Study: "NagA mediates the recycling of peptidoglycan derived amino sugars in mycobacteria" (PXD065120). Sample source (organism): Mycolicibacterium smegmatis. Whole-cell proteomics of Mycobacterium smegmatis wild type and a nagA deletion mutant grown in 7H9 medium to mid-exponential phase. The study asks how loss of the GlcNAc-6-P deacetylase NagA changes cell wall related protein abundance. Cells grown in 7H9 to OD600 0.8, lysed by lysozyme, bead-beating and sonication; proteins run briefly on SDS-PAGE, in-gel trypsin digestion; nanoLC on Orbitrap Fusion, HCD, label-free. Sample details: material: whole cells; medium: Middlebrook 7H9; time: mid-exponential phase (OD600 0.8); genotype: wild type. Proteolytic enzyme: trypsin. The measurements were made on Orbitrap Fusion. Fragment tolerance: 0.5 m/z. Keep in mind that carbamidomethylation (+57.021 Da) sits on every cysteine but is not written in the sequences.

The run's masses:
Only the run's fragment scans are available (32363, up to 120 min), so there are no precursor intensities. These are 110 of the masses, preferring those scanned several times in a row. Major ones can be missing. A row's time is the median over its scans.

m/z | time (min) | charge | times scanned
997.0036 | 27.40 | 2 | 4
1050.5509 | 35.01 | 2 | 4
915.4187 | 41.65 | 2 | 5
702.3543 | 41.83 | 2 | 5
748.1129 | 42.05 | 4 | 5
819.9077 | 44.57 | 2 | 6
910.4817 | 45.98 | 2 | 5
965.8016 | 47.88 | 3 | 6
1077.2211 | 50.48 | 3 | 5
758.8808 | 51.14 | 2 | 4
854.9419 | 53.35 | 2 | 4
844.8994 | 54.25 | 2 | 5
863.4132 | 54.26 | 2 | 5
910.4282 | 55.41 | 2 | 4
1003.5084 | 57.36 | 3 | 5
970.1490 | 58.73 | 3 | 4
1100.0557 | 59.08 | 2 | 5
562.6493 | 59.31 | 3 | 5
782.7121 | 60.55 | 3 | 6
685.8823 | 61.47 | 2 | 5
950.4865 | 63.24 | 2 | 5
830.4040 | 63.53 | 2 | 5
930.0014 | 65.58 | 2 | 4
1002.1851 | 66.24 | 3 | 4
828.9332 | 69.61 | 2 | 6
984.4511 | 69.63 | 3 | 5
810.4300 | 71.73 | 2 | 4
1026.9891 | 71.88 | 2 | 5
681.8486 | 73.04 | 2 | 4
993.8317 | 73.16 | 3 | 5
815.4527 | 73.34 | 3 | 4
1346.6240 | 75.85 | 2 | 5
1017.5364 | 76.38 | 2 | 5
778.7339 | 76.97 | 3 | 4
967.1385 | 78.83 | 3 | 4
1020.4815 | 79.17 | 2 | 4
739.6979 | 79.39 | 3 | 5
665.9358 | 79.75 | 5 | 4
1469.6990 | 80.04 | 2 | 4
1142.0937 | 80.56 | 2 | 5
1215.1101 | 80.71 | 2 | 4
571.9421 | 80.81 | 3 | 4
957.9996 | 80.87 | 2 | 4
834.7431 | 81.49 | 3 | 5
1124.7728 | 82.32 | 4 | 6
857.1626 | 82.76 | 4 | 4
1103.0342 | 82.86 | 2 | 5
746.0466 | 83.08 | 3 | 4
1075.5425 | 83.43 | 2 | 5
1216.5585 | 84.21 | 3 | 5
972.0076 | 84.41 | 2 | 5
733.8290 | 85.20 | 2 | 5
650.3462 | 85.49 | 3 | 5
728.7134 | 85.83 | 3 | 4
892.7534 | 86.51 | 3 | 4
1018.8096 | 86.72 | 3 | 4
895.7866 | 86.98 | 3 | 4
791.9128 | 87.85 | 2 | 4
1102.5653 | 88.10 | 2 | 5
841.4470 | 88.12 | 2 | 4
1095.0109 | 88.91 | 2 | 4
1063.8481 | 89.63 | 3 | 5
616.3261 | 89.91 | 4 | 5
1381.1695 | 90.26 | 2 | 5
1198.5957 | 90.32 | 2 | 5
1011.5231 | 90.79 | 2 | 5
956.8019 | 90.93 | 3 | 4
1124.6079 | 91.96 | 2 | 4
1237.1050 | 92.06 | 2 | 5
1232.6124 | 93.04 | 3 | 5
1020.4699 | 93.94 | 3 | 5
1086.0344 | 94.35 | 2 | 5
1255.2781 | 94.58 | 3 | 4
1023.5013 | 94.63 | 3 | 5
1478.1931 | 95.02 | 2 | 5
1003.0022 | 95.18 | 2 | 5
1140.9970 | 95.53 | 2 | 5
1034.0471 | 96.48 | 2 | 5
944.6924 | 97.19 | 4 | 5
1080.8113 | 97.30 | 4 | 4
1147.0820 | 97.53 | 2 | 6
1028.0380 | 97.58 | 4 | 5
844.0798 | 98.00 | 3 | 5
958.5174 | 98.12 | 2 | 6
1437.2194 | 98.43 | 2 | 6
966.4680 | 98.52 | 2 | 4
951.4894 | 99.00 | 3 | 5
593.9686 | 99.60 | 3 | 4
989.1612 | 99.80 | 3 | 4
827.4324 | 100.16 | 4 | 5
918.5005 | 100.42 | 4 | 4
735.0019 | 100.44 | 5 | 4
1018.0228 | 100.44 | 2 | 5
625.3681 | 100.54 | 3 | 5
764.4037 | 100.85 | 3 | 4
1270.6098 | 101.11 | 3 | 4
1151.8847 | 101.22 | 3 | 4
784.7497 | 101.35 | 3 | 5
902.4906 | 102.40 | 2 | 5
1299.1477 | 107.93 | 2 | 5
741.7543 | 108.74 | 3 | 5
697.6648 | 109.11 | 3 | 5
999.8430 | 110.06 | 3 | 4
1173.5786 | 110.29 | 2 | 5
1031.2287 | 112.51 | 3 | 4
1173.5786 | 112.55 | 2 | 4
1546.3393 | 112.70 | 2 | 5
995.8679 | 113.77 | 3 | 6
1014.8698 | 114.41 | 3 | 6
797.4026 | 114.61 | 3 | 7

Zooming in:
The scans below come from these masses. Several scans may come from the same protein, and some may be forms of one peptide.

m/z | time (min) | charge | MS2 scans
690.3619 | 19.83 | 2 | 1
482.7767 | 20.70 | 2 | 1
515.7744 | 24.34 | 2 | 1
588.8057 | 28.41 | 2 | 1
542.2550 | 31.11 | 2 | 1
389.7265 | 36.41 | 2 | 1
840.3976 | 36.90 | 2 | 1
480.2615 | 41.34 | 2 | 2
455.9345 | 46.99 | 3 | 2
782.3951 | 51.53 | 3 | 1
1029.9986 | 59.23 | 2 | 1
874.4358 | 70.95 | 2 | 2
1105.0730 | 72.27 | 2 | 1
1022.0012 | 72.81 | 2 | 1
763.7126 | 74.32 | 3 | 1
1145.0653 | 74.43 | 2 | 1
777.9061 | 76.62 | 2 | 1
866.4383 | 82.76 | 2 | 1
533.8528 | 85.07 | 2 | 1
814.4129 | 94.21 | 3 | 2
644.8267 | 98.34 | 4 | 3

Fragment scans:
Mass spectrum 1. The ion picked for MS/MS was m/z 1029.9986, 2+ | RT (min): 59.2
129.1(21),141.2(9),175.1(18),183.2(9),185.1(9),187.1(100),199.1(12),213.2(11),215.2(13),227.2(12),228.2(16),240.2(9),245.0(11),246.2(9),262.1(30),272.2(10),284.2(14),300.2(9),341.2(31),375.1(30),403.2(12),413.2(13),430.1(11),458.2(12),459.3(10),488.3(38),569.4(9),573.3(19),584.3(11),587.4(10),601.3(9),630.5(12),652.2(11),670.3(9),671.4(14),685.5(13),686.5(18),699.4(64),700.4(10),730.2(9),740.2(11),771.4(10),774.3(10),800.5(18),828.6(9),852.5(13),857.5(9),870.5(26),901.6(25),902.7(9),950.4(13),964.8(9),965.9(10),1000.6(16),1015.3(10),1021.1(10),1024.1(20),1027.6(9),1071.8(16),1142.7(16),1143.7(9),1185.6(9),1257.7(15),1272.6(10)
Peak assignments: 187.1 (y2) | 1185.6 (y11) | 686.5 (y13++) | 227.2 (b2) | 341.2 (b3) | 488.3 (b4) | 601.3 (b5) | 584.3 (b5-NH3) | 670.3 (b6-H2O) | 671.4 (b6-NH3) | 857.5 (b8-NH3) | 199.1 (a2) | 573.3 (a5) | 1021.1 (precursor-H2O++)
Match: LLNM(+15.99)ISADEPDAEKETVPA (0.90)
Source protein: 2-nitropropane dioxygenase NPD (MSMEI_5048, I7G701)

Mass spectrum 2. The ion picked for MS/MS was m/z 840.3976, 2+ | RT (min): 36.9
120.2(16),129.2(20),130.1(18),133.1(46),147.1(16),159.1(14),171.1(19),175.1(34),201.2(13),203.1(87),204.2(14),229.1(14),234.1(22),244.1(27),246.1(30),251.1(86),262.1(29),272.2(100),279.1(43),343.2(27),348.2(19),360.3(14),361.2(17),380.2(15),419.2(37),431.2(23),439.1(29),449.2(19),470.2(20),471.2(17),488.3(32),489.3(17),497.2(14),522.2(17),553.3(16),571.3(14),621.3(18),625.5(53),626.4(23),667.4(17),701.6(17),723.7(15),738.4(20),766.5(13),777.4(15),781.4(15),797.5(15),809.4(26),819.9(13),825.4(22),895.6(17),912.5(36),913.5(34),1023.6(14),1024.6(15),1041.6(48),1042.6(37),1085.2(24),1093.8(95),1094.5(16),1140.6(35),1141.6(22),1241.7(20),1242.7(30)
Peak assignments: 147.1 (y1) | 246.1 (y2) | 360.3 (y3) | 488.3 (y4) | 625.5 (y5) | 738.4 (y6) | 825.4 (y7) | 912.5 (y8) | 1041.6 (y9) | 1140.6 (y10) | 1241.7 (y11) | 701.6 (y12++) | 279.1 (b2) | 439.1 (b3) | 129.2 (y1-H2O) | 343.2 (y3-NH3) | 470.2 (y4-H2O) | 1024.6 (y9-NH3) | 522.2 (b4-H2O) | 251.1 (a2) | 621.3 (b5-H2O or y11++) | 626.4 (y5 M+1) | 1042.6 (y9 M+1) | 1141.6 (y10 M+1)
Match: FMCTVESSIHQNVK (0.99)
Source protein: 2-nitropropane dioxygenase NPD (MSMEI_5048, I7G701)

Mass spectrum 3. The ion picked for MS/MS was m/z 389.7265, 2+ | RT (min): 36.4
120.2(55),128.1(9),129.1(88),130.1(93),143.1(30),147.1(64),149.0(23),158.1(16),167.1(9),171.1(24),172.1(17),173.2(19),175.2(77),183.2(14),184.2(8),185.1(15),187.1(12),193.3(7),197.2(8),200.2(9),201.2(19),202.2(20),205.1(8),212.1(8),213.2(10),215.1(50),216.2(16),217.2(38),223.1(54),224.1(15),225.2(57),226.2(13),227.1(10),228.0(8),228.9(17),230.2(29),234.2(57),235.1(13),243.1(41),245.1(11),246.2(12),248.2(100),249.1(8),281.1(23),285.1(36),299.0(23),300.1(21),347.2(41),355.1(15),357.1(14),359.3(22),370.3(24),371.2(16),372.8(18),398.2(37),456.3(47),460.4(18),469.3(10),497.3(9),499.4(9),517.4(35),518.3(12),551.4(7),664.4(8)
Peak assignments: 147.1 (y1) | 248.2 (y2) | 347.2 (y3) | 460.4 (y4) | 517.4 (y5) | 664.4 (y6) | 129.1 (y1-H2O) | 230.2 (y2-H2O) | 245.1 (b2-NH3) | 234.2 (a2) | 120.2 (immonium F) | 518.3 (y5 M+1)
Match: NFGLVTK (0.99)
Source protein: Lipoyl synthase (lipA, A0R075)

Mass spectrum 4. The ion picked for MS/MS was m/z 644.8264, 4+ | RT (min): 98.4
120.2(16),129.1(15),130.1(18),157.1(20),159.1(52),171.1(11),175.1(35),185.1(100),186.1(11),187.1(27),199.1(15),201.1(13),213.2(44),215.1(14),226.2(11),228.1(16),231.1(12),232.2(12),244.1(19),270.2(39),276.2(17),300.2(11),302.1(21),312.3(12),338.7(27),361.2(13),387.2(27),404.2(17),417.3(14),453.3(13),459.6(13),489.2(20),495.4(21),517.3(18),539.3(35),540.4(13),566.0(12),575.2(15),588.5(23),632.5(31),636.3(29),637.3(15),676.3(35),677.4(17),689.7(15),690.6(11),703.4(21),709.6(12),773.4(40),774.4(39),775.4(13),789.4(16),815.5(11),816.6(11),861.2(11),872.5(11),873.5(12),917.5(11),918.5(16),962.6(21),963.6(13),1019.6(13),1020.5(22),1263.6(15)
Peak assignments: 175.1 (y1) | 312.3 (y2) | 213.2 (y3++) | 539.3 (y5) | 270.2 (y5++) | 676.3 (y6) | 338.7 (y6++) | 789.4 (y7) | 918.5 (y8) | 495.4 (y9++) | 588.5 (y10++) | 709.6 (y12++) | 276.2 (b2) | 404.2 (b3) | 517.3 (b4) | 917.5 (b8) | 1019.6 (b17++) | 387.2 (b3-NH3) | 489.2 (a4) | 157.1 (y1-H2O or y2++) | 159.1 (immonium W) | 540.4 (y5 M+1) | 677.4 (y6 M+1)
Match: FQQLIDDGELLEWAEIHGGLHR (0.99)
Source protein: Guanylate kinase (gmk, A0QWS9)

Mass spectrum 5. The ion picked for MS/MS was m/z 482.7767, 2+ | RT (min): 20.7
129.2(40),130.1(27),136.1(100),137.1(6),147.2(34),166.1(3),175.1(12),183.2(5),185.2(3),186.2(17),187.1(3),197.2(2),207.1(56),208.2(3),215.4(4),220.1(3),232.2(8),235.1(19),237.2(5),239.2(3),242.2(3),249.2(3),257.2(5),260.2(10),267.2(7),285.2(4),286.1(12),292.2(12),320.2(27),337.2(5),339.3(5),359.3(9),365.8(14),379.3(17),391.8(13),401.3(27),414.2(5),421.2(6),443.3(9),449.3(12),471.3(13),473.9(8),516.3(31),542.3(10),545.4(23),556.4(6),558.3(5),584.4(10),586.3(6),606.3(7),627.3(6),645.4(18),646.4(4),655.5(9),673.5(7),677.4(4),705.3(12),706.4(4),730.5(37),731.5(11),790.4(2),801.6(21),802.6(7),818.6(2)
Peak assignments: 147.2 (y1) | 260.2 (y2) | 359.3 (y3) | 545.4 (y5) | 673.5 (y6) | 337.2 (y6++) | 730.5 (y7) | 365.8 (y7++) | 801.6 (y8) | 401.3 (y8++) | 235.1 (b2) | 292.2 (b3) | 606.3 (b6) | 705.3 (b7) | 818.6 (b8) | 129.2 (y1-H2O) | 242.2 (y2-H2O) | 655.5 (y6-H2O) | 207.1 (a2) | 449.3 (a5) | 677.4 (a7) | 790.4 (a8) | 473.9 (precursor-H2O++) | 706.4 (b7 M+1) | 731.5 (y7 M+1) | 802.6 (y8 M+1)
Match: YAGKGEVIK (0.99)
Source protein: Methanol:N,N-dimethyl-4-nitrosoaniline oxidoreductase (MSMEI_6081, I7GAD7)

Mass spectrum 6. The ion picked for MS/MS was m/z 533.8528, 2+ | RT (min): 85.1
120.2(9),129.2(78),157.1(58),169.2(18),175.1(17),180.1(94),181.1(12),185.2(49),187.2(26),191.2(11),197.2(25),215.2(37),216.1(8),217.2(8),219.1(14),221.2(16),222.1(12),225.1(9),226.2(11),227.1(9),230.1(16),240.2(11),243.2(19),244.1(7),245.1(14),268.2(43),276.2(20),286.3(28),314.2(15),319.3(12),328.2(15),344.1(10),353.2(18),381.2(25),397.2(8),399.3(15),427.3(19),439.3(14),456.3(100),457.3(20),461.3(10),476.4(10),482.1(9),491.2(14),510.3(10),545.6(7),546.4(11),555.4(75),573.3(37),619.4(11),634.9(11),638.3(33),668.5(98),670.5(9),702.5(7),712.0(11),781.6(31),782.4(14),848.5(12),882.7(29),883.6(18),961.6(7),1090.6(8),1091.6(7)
Peak assignments: 175.1 (y1) | 456.3 (y4) | 555.4 (y5) | 668.5 (y6) | 781.6 (y7) | 882.7 (y8) | 185.2 (b2) | 286.3 (b3) | 399.3 (b4) | 439.3 (y4-NH3) | 268.2 (b3-H2O) | 381.2 (b4-H2O) | 157.1 (a2 or y1-H2O) | 457.3 (y4 M+1) | 782.4 (y7 M+1) | 883.6 (y8 M+1)
Match: ALTLLVPALR (0.99)
Source protein: dITP/XTP pyrophosphatase (MSMEI_4773, I7GD46)

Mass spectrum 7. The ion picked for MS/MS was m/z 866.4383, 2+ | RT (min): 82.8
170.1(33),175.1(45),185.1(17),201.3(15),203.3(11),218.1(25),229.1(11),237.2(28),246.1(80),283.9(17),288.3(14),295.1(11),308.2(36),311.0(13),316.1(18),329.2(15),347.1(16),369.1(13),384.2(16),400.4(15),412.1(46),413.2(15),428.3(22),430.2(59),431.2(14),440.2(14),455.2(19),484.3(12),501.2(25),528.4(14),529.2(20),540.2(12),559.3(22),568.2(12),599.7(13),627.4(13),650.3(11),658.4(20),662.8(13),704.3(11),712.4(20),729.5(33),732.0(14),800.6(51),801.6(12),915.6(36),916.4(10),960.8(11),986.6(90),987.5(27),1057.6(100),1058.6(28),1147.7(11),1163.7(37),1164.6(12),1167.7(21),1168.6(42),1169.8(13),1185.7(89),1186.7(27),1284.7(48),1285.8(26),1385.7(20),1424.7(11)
Peak assignments: 175.1 (y1) | 288.3 (y2) | 559.3 (y5) | 658.4 (y6) | 729.5 (y7) | 800.6 (y8) | 915.6 (y9) | 986.6 (y10) | 1057.6 (y11) | 1185.7 (y12) | 1284.7 (y13) | 1385.7 (y14) | 246.1 (b2) | 347.1 (b3) | 712.4 (y7-NH3) | 1167.7 (y12-H2O) | 1168.6 (y12-NH3) | 229.1 (b2-NH3) | 329.2 (b3-H2O) | 218.1 (a2) | 430.2 (b4-H2O or y4) | 801.6 (y8 M+1) | 916.4 (y9 M+1) | 987.5 (y10 M+1) | 1058.6 (y11 M+1) | 1169.8 (y12-NH3 M+1) | 1186.7 (y12 M+1) | 1285.8 (y13 M+1)
Match: NMTTVQAADAAVEAAIR (0.99)
Source protein: Methanol:N,N-dimethyl-4-nitrosoaniline oxidoreductase (MSMEI_6081, I7GAD7)

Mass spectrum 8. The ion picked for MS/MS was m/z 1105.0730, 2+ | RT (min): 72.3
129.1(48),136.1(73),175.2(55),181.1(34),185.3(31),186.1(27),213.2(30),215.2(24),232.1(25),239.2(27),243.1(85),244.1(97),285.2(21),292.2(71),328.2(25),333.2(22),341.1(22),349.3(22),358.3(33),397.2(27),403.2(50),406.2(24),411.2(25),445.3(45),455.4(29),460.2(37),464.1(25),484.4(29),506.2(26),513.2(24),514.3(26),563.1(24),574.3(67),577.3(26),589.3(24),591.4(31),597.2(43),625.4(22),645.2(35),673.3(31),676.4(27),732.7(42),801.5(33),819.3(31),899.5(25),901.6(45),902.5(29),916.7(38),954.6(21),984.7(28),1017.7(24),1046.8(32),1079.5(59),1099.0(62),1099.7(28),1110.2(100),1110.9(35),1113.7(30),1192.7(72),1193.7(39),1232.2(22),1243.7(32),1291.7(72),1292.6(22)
Peak assignments: 244.1 (y2) | 358.3 (y3) | 445.3 (y4) | 574.3 (y5) | 801.5 (y7) | 916.7 (y8) | 1079.5 (y9) | 1192.7 (y10) | 597.2 (y10++) | 1291.7 (y11) | 243.1 (b2) | 406.2 (b3) | 591.4 (b5) | 819.3 (b7) | 1017.7 (b9) | 129.1 (y1-H2O) | 899.5 (y8-NH3) | 215.2 (a2) | 506.2 (a4) | 673.3 (y6 or b6-NH3) | 136.1 (immonium Y) | 1193.7 (y10 M+1) | 1292.6 (y11 M+1)
Match: IEYQGVEVVLYDKVESNPK (0.99)
Source protein: Methanol:N,N-dimethyl-4-nitrosoaniline oxidoreductase (MSMEI_6081, I7GAD7)

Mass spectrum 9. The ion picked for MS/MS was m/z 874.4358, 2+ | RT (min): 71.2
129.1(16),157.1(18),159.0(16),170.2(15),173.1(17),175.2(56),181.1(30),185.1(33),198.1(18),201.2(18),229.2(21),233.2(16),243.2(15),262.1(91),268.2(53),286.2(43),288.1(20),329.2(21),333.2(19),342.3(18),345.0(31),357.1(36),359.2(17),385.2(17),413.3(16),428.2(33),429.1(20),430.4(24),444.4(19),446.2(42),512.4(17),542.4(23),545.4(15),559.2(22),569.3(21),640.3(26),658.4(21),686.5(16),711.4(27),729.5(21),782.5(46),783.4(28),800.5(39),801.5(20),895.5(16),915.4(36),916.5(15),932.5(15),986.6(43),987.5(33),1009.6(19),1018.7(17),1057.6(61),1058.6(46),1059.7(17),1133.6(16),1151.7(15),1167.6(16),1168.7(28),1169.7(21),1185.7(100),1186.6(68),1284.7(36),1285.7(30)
Compared with scan 7, this peptide measures about 15.99 Da heavier. Shared peaks include scan 7's y6, y7, y8, y9, y10, y11, y12 and y13. Shifted by that mass: scan 7's b2 to 262.1.
Peak assignments: 175.2 (y1) | 288.1 (y2) | 359.2 (y3) | 430.4 (y4) | 658.4 (y6) | 729.5 (y7) | 800.5 (y8) | 915.4 (y9) | 986.6 (y10) | 1057.6 (y11) | 1185.7 (y12) | 1284.7 (y13) | 262.1 (b2) | 157.1 (y1-H2O) | 342.3 (y3-NH3) | 413.3 (y4-NH3) | 542.4 (y5-NH3) | 640.3 (y6-H2O) | 711.4 (y7-H2O) | 1167.6 (y12-H2O) | 1168.7 (y12-NH3) | 446.2 (b4-H2O) | 545.4 (b5-H2O) | 801.5 (y8 M+1) | 916.5 (y9 M+1) | 987.5 (y10 M+1) | 1058.6 (y11 M+1) | 1169.7 (y12-NH3 M+1) | 1186.6 (y12 M+1) | 1285.7 (y13 M+1)
Match: NM(+15.99)TTVQAADAAVEAAIR (0.99)
Source protein: Methanol:N,N-dimethyl-4-nitrosoaniline oxidoreductase (MSMEI_6081, I7GAD7)

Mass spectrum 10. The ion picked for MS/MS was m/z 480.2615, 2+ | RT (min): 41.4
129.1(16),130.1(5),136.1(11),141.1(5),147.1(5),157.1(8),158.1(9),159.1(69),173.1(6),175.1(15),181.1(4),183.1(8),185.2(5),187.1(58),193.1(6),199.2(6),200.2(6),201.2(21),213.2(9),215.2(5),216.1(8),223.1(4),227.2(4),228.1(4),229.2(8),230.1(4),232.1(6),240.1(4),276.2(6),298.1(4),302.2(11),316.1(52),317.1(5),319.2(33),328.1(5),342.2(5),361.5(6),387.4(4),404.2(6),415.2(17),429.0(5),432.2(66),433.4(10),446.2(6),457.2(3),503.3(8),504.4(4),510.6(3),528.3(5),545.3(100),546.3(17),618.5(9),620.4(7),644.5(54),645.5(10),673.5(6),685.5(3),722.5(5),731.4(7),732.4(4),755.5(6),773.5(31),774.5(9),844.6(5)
Peak assignments: 175.1 (y1) | 232.1 (y2) | 319.2 (y3) | 432.2 (y4) | 545.3 (y5) | 644.5 (y6) | 773.5 (y7) | 844.6 (y8) | 187.1 (b2) | 316.1 (b3) | 415.2 (b4) | 528.3 (b5) | 157.1 (y1-H2O) | 158.1 (y1-NH3) | 215.2 (y2-NH3) | 302.2 (y3-NH3) | 755.5 (y7-H2O) | 298.1 (b3-H2O) | 159.1 (a2) | 433.4 (y4 M+1) | 546.3 (y5 M+1) | 645.5 (y6 M+1) | 774.5 (y7 M+1)
Match: DAEVLISGR (0.99)
Source protein: 2-nitropropane dioxygenase NPD (MSMEI_5048, I7G701)

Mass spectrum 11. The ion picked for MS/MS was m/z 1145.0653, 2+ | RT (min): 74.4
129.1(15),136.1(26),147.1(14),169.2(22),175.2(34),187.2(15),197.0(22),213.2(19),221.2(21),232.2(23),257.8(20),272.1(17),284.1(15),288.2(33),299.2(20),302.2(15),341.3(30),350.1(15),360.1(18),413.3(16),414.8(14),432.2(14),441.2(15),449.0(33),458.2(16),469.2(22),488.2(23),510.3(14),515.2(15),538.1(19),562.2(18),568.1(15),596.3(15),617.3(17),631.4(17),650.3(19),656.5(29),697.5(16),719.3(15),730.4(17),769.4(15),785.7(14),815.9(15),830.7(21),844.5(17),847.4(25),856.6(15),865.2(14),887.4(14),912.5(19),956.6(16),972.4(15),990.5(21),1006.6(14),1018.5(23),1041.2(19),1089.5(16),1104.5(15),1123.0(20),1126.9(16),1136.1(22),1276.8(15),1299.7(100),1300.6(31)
Peak assignments: 175.2 (y1) | 232.2 (y2) | 1018.5 (y9) | 1089.5 (y10) | 1299.7 (y12) | 769.4 (y14++) | 956.6 (y18++) | 596.3 (b5) | 990.5 (b9) | 360.1 (b3-H2O) | 972.4 (b9-H2O) | 221.2 (a2) | 350.1 (a3) | 1136.1 (precursor-H2O++) | 1300.6 (y12 M+1)
Match: FTEAFGVTHPIAQGGMQWVGR (0.99)
Source protein: 2-nitropropane dioxygenase NPD (MSMEI_5048, I7G701)

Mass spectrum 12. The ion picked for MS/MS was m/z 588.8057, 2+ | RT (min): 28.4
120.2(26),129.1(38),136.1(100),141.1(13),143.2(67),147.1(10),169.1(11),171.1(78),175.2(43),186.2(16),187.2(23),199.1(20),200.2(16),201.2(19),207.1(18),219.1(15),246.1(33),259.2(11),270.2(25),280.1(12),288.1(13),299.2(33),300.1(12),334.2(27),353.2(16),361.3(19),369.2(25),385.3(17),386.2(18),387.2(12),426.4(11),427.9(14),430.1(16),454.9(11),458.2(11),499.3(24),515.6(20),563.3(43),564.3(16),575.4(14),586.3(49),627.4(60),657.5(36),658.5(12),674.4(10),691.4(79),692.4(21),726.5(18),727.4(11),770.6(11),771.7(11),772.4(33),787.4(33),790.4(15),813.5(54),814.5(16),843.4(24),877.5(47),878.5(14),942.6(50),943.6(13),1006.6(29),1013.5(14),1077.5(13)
Peak assignments: 175.2 (y1) | 288.1 (y2) | 563.3 (y5) | 691.4 (y6) | 790.4 (y7) | 877.5 (y8) | 1006.6 (y9) | 1077.5 (y10) | 171.1 (b2) | 387.2 (b4) | 270.2 (y2-H2O) | 674.4 (y6-NH3) | 369.2 (b4-H2O) | 143.2 (a2) | 564.3 (y5 M+1) | 692.4 (y6 M+1) | 878.5 (y8 M+1)
Match: VAESVQAM(+15.99)GLR (0.99)
Source protein: Lipoyl synthase (lipA, A0R075)

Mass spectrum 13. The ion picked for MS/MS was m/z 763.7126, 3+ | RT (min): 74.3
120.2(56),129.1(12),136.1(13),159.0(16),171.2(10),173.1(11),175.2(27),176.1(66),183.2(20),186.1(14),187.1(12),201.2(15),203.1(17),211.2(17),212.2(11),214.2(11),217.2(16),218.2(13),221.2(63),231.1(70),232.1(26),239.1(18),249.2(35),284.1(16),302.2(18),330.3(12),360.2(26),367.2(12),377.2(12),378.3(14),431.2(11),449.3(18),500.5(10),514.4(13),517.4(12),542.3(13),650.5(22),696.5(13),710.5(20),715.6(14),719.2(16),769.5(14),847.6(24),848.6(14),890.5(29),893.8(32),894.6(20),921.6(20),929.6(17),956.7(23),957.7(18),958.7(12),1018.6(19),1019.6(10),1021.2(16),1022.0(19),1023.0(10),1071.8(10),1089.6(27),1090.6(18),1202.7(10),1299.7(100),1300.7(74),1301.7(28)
The same neutral mass as scan 11, in a different charge state and at about the same time. Shared peaks include scan 11's y1, y2, y9, y10, y12, y14++ and y18++.
Peak assignments: 175.2 (y1) | 232.1 (y2) | 517.4 (y4) | 890.5 (y8) | 1018.6 (y9) | 1089.6 (y10) | 1202.7 (y11) | 1299.7 (y12) | 650.5 (y12++) | 719.2 (y13++) | 769.5 (y14++) | 847.6 (y16++) | 956.7 (y18++) | 1071.8 (y20++) | 249.2 (b2) | 378.3 (b3) | 449.3 (b4) | 214.2 (y2-H2O) | 231.1 (b2-H2O) | 360.2 (b3-H2O) | 431.2 (b4-H2O) | 221.2 (a2) | 120.2 (immonium F) | 159.0 (immonium W) | 1019.6 (y9 M+1) | 1090.6 (y10 M+1) | 1300.7 (y12 M+1)
Match: FTEAFGVTHPIAQGGMQWVGR (0.99)
Source protein: 2-nitropropane dioxygenase NPD (MSMEI_5048, I7G701)

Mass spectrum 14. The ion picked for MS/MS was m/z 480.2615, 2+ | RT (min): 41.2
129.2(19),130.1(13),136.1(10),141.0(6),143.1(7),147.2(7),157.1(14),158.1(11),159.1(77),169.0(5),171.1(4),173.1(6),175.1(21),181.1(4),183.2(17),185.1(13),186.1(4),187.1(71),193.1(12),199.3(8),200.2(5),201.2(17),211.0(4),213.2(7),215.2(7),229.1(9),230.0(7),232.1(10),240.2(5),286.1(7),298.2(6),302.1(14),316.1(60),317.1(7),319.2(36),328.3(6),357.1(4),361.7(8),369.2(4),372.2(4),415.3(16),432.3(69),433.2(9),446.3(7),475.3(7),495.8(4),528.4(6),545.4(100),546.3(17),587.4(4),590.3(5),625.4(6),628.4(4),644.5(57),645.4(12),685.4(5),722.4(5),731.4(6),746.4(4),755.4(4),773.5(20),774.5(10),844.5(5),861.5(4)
The same precursor as scan 10 and at about the same time. Shared peaks include that scan's y1, y2, y3, y4, y5, y6, y7 and y8.
Peak assignments: 175.1 (y1) | 232.1 (y2) | 319.2 (y3) | 432.3 (y4) | 545.4 (y5) | 644.5 (y6) | 773.5 (y7) | 844.5 (y8) | 187.1 (b2) | 316.1 (b3) | 157.1 (y1-H2O) | 215.2 (y2-NH3) | 302.1 (y3-NH3) | 755.4 (y7-H2O) | 169.0 (b2-H2O) | 298.2 (b3-H2O) | 159.1 (a2) | 415.3 (b4 or y4-NH3) | 433.2 (y4 M+1) | 546.3 (y5 M+1) | 645.4 (y6 M+1) | 774.5 (y7 M+1)
Match: DAEVLISGR (0.99)
Source protein: 2-nitropropane dioxygenase NPD (MSMEI_5048, I7G701)

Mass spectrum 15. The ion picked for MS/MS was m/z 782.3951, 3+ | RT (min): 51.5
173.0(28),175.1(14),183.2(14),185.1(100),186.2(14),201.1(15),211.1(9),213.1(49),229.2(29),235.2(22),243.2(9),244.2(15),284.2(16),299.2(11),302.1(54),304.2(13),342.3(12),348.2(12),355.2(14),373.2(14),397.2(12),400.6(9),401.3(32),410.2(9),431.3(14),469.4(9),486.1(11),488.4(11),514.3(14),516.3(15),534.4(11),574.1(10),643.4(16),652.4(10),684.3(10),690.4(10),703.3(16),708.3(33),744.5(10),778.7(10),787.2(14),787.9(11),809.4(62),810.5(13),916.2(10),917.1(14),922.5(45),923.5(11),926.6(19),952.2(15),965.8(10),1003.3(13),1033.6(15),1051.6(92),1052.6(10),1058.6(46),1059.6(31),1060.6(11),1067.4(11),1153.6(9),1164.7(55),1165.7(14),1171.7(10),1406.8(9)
Peak assignments: 431.3 (y4) | 1058.6 (y9) | 1171.7 (y10) | 703.3 (y12++) | 469.4 (y12+++) | 787.9 (y14++) | 952.2 (y18++) | 1067.4 (y20++) | 213.1 (b2) | 514.3 (b5) | 243.2 (y2-NH3) | 299.2 (y3-H2O) | 1153.6 (y10-H2O) | 922.5 (b10-H2O) | 185.1 (a2) | 342.3 (b3 or y6++) | 1059.6 (y9 M+1)
Match: IVETAGSNPAPHLPMFHDNGIK (0.90)
Source protein: 2-nitropropane dioxygenase NPD (MSMEI_5048, I7G701)

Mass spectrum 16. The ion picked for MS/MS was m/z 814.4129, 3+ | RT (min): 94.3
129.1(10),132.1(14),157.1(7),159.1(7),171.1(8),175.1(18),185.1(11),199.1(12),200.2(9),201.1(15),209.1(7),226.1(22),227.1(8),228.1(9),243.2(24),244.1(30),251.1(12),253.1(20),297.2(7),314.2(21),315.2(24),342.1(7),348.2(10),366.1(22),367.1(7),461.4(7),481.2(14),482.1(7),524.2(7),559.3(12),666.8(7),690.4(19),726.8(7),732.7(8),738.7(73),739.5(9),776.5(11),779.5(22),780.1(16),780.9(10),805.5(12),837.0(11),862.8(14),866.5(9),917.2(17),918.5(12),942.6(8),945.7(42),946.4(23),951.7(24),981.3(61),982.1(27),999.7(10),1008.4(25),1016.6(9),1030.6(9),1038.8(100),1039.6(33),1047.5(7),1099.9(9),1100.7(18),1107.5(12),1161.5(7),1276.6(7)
Peak assignments: 175.1 (y1) | 1016.6 (y8) | 559.3 (y9++) | 666.8 (y11++) | 779.5 (y13++) | 837.0 (y14++) | 917.2 (y15++) | 945.7 (y16++) | 981.3 (y17++) | 1038.8 (y18++) | 1107.5 (y19++) | 738.7 (y19+++) | 776.5 (y20+++) | 366.1 (b3) | 481.2 (b4) | 157.1 (y1-H2O) | 342.1 (y3-NH3) | 348.2 (b3-H2O) | 201.1 (a2) | 524.2 (a5) | 367.1 (b3 M+1)
Match: DLHDAGCDIITITQYLRPSPR (0.99)
Source protein: Lipoyl synthase (lipA, A0R075)

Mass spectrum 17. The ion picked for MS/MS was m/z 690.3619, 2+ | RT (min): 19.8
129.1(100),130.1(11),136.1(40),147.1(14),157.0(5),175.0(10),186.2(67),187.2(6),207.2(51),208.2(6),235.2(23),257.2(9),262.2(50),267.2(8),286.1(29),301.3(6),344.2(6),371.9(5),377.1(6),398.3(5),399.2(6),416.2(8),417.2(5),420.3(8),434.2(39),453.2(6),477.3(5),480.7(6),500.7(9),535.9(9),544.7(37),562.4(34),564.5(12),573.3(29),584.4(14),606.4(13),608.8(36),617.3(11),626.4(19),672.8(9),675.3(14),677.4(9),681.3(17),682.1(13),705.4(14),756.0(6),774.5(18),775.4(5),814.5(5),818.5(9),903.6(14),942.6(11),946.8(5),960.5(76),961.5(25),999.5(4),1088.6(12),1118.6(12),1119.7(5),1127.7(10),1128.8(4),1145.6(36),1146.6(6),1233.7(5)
Compared with scan 5, the neutral mass is about 415.17 Da heavier. Recurring here: scan 5's b2, b6, b7, b8 and y1. Moved by the same mass, divided by the ion's charge: that scan's y2 to 675.3 (y6 here), y3 to 774.5 (y7 here), y5 to 960.5 (y9 here), y6 to 1088.6 (y10 here), y6++ to 544.7 (y10++ here).
Peak assignments: 147.1 (y1) | 262.2 (y2) | 377.1 (y3) | 434.2 (y4) | 562.4 (y5) | 675.3 (y6) | 774.5 (y7) | 903.6 (y8) | 960.5 (y9) | 480.7 (y9++) | 1088.6 (y10) | 544.7 (y10++) | 1145.6 (y11) | 573.3 (y11++) | 608.8 (y12++) | 235.2 (b2) | 420.3 (b4) | 477.3 (b5) | 606.4 (b6) | 705.4 (b7) | 818.5 (b8) | 946.8 (b9) | 1118.6 (b11) | 1233.7 (b12) | 129.1 (y1-H2O) | 416.2 (y4-H2O) | 942.6 (y9-H2O) | 535.9 (y10-H2O++) | 1127.7 (y11-H2O) | 564.5 (y11-H2O++) | 207.2 (a2) | 677.4 (a7) | 681.3 (precursor-H2O++) | 775.4 (y7 M+1) | 961.5 (y9 M+1) | 1119.7 (b11 M+1) | 1128.8 (y11-H2O M+1) | 1146.6 (y11 M+1)
Match: YAGKGEVIKGDDK (0.99)
Source protein: Methanol:N,N-dimethyl-4-nitrosoaniline oxidoreductase (MSMEI_6081, I7GAD7)

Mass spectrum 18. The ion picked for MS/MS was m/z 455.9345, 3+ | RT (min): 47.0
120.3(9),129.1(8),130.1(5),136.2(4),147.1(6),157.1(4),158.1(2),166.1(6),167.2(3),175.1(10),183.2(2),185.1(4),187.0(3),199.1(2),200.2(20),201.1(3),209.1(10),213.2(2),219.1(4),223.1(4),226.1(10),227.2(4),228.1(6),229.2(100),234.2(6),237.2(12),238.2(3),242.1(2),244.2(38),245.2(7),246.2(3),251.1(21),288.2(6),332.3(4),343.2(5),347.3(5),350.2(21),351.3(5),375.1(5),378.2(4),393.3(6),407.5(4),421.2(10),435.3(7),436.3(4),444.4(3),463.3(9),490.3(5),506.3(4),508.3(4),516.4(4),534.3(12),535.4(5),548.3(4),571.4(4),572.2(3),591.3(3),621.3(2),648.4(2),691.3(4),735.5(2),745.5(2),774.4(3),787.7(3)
Peak assignments: 147.1 (y1) | 244.2 (y2) | 343.2 (y3) | 490.3 (y4) | 591.3 (y5) | 648.4 (y6) | 735.5 (y7) | 251.1 (b2) | 350.2 (b3) | 463.3 (b4) | 534.3 (b5) | 129.1 (y1-H2O) | 226.1 (y2-H2O) | 516.4 (b5-H2O) | 223.1 (a2) | 120.3 (immonium F) | 351.3 (b3 M+1) | 535.4 (b5 M+1)
Match: IHVLAPSGTFVPK (0.99)
Source protein: 3-ketosteroid-9-alpha-monooxygenase, ferredoxin reductase component (kshB, A0R525)

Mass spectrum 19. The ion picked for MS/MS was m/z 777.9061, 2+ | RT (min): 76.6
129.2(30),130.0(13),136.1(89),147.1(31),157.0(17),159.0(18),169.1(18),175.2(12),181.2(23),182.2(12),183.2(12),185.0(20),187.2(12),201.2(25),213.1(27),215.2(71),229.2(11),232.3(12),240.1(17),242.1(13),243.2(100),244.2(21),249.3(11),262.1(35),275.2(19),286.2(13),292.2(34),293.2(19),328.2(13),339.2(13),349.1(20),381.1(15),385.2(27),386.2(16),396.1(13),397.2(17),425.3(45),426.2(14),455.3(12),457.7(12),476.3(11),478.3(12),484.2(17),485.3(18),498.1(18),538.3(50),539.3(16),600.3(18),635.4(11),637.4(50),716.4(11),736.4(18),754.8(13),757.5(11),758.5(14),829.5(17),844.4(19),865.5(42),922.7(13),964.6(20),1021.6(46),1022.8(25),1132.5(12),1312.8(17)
Against scan 8, this peptide measures about 654.33 Da lighter. Shared peaks include that scan's b2. Shifted by that mass: that scan's y7 to 147.1 (y1 here), y8 to 262.1 (y2 here), y9 to 425.3 (y3 here), y10 to 538.3 (y4 here), y11 to 637.4 (y5 here).
Peak assignments: 147.1 (y1) | 262.1 (y2) | 425.3 (y3) | 538.3 (y4) | 637.4 (y5) | 736.4 (y6) | 865.5 (y7) | 964.6 (y8) | 1021.6 (y9) | 1312.8 (y11) | 243.2 (b2) | 129.2 (y1-H2O) | 215.2 (a2) | 136.1 (immonium Y) | 426.2 (y3 M+1) | 539.3 (y4 M+1) | 1022.8 (y9 M+1)
Match: IEYQGVEVVLYDK (0.99)
Source protein: Methanol:N,N-dimethyl-4-nitrosoaniline oxidoreductase (MSMEI_6081, I7GAD7)

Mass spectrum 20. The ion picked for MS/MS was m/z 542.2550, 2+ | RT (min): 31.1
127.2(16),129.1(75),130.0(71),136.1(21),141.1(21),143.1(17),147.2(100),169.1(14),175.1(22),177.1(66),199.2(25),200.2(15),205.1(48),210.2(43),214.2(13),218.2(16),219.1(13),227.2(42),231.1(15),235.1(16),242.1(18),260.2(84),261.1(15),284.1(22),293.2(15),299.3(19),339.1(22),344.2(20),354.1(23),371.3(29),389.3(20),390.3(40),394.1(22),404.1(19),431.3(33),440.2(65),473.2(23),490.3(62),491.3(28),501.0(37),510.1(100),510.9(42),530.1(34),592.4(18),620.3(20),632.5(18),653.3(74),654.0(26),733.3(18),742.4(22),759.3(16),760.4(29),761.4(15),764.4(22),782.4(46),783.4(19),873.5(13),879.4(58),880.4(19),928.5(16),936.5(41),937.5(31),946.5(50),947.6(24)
Peak assignments: 147.2 (y1) | 260.2 (y2) | 389.3 (y3) | 490.3 (y4) | 653.3 (y5) | 782.4 (y6) | 879.4 (y7) | 440.2 (y7++) | 936.5 (y8) | 205.1 (b2) | 129.1 (y1-H2O) | 242.1 (y2-H2O) | 371.3 (y3-H2O) | 764.4 (y6-H2O) | 284.1 (b3-H2O) | 177.1 (a2) | 431.3 (b4 or y7-H2O++) | 136.1 (immonium Y) | 491.3 (y4 M+1) | 783.4 (y6 M+1) | 880.4 (y7 M+1)
Match: M(+15.99)GPEYTELK (0.99)
Source protein: Lipoyl synthase (lipA, A0R075)

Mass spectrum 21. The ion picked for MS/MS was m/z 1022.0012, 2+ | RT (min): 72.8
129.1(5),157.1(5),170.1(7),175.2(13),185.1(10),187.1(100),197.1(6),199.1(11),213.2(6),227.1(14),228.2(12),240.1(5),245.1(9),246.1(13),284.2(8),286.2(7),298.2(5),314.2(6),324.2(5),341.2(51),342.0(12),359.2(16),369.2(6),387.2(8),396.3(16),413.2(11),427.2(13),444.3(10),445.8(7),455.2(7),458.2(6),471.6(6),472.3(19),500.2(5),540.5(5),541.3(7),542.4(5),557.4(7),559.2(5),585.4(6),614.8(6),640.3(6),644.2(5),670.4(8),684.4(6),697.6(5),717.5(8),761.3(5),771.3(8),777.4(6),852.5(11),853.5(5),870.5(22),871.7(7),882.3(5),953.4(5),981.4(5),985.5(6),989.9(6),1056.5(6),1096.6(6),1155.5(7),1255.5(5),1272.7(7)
Relative to scan 1, the neutral mass is about 15.99 Da lighter. Recurring here: that scan's b2, b3 and y2. Moved by the same mass: that scan's b4 to 472.3, b5 to 585.4.
Peak assignments: 187.1 (y2) | 286.2 (y3) | 387.2 (y4) | 227.1 (b2) | 341.2 (b3) | 472.3 (b4) | 585.4 (b5) | 170.1 (y2-NH3) | 369.2 (y4-H2O) | 324.2 (b3-NH3) | 455.2 (b4-NH3) | 870.5 (b16-H2O++) | 199.1 (a2) | 444.3 (a4) | 557.4 (a5)
Match: LLNMISADEPDAEKETVPA (0.99)
Source protein: 2-nitropropane dioxygenase NPD (MSMEI_5048, I7G701)

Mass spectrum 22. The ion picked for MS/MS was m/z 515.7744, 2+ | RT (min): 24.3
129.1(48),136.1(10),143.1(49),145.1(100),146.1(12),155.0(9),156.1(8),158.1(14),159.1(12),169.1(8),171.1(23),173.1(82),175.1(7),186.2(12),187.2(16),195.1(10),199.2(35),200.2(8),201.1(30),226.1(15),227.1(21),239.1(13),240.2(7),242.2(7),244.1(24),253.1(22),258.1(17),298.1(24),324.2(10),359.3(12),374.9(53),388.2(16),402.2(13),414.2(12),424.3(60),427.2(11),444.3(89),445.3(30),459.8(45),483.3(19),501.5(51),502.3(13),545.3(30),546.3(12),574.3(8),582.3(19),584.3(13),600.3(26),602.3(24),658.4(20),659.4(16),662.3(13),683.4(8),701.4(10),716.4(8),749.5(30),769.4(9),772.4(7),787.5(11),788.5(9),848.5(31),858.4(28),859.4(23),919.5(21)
Peak assignments: 444.3 (y4) | 545.3 (y5) | 658.4 (y6) | 787.5 (y7) | 858.4 (y8) | 173.1 (b2) | 244.1 (b3) | 129.1 (y1-H2O) | 258.1 (y2-H2O) | 769.4 (y7-H2O) | 155.0 (b2-H2O) | 226.1 (b3-H2O) | 145.1 (a2) | 445.3 (y4 M+1) | 546.3 (y5 M+1)
Match: TAAELTPAEK (0.99)
Source protein: dITP/XTP pyrophosphatase (MSMEI_4773, I7GD46)

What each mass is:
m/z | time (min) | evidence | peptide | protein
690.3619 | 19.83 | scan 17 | YAGKGEVIKGDDK | Methanol:N,N-dimethyl-4-nitrosoaniline oxidoreductase (I7GAD7)
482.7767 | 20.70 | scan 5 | YAGKGEVIK | Methanol:N,N-dimethyl-4-nitrosoaniline oxidoreductase (I7GAD7)
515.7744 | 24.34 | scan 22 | TAAELTPAEK | dITP/XTP pyrophosphatase (I7GD46)
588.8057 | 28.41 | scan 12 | VAESVQAM(+15.99)GLR | lipA
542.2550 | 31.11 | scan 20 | M(+15.99)GPEYTELK | lipA
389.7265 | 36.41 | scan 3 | NFGLVTK | lipA
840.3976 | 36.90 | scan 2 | FMCTVESSIHQNVK | 2-nitropropane dioxygenase NPD (I7G701)
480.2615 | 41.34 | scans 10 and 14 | DAEVLISGR | 2-nitropropane dioxygenase NPD (I7G701)
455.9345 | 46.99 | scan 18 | IHVLAPSGTFVPK | kshB
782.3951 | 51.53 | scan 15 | IVETAGSNPAPHLPMFHDNGIK | 2-nitropropane dioxygenase NPD (I7G701)
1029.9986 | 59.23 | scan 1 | LLNM(+15.99)ISADEPDAEKETVPA | 2-nitropropane dioxygenase NPD (I7G701)
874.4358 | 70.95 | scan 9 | NM(+15.99)TTVQAADAAVEAAIR | Methanol:N,N-dimethyl-4-nitrosoaniline oxidoreductase (I7GAD7)
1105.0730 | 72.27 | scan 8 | IEYQGVEVVLYDKVESNPK | Methanol:N,N-dimethyl-4-nitrosoaniline oxidoreductase (I7GAD7)
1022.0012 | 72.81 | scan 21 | LLNMISADEPDAEKETVPA | 2-nitropropane dioxygenase NPD (I7G701)
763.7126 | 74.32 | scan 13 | FTEAFGVTHPIAQGGMQWVGR | 2-nitropropane dioxygenase NPD (I7G701)
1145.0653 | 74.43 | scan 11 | FTEAFGVTHPIAQGGMQWVGR | 2-nitropropane dioxygenase NPD (I7G701)
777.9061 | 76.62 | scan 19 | IEYQGVEVVLYDK | Methanol:N,N-dimethyl-4-nitrosoaniline oxidoreductase (I7GAD7)
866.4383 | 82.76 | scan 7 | NMTTVQAADAAVEAAIR | Methanol:N,N-dimethyl-4-nitrosoaniline oxidoreductase (I7GAD7)
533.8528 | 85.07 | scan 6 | ALTLLVPALR | dITP/XTP pyrophosphatase (I7GD46)
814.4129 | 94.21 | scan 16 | DLHDAGCDIITITQYLRPSPR | lipA
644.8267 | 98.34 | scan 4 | FQQLIDDGELLEWAEIHGGLHR | gmk

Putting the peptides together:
- Scans 1, 2, 10, 11, 13, 14, 15 and 21: 5 peptides of 2-nitropropane dioxygenase NPD (MSMEI_5048, I7G701). These scans cover residues 7-27, 98-119, 203-216 and 310-337 of its 337 residues.
- Scans 3, 12, 16 and 20: 4 peptides of Lipoyl synthase (lipA, A0R075). These scans cover residues 35-43, 106-116, 209-215 and 235-255 of its 314 residues.
- Scans 5, 7, 8, 9, 17 and 19: 5 peptides of Methanol:N,N-dimethyl-4-nitrosoaniline oxidoreductase (MSMEI_6081, I7GAD7). These scans cover residues 64-82, 327-343 and 372-384 of its 423 residues.
- Scans 6 and 22: 2 peptides of dITP/XTP pyrophosphatase (MSMEI_4773, I7GD46). These scans cover residues 169-178 and 187-196 of its 200 residues.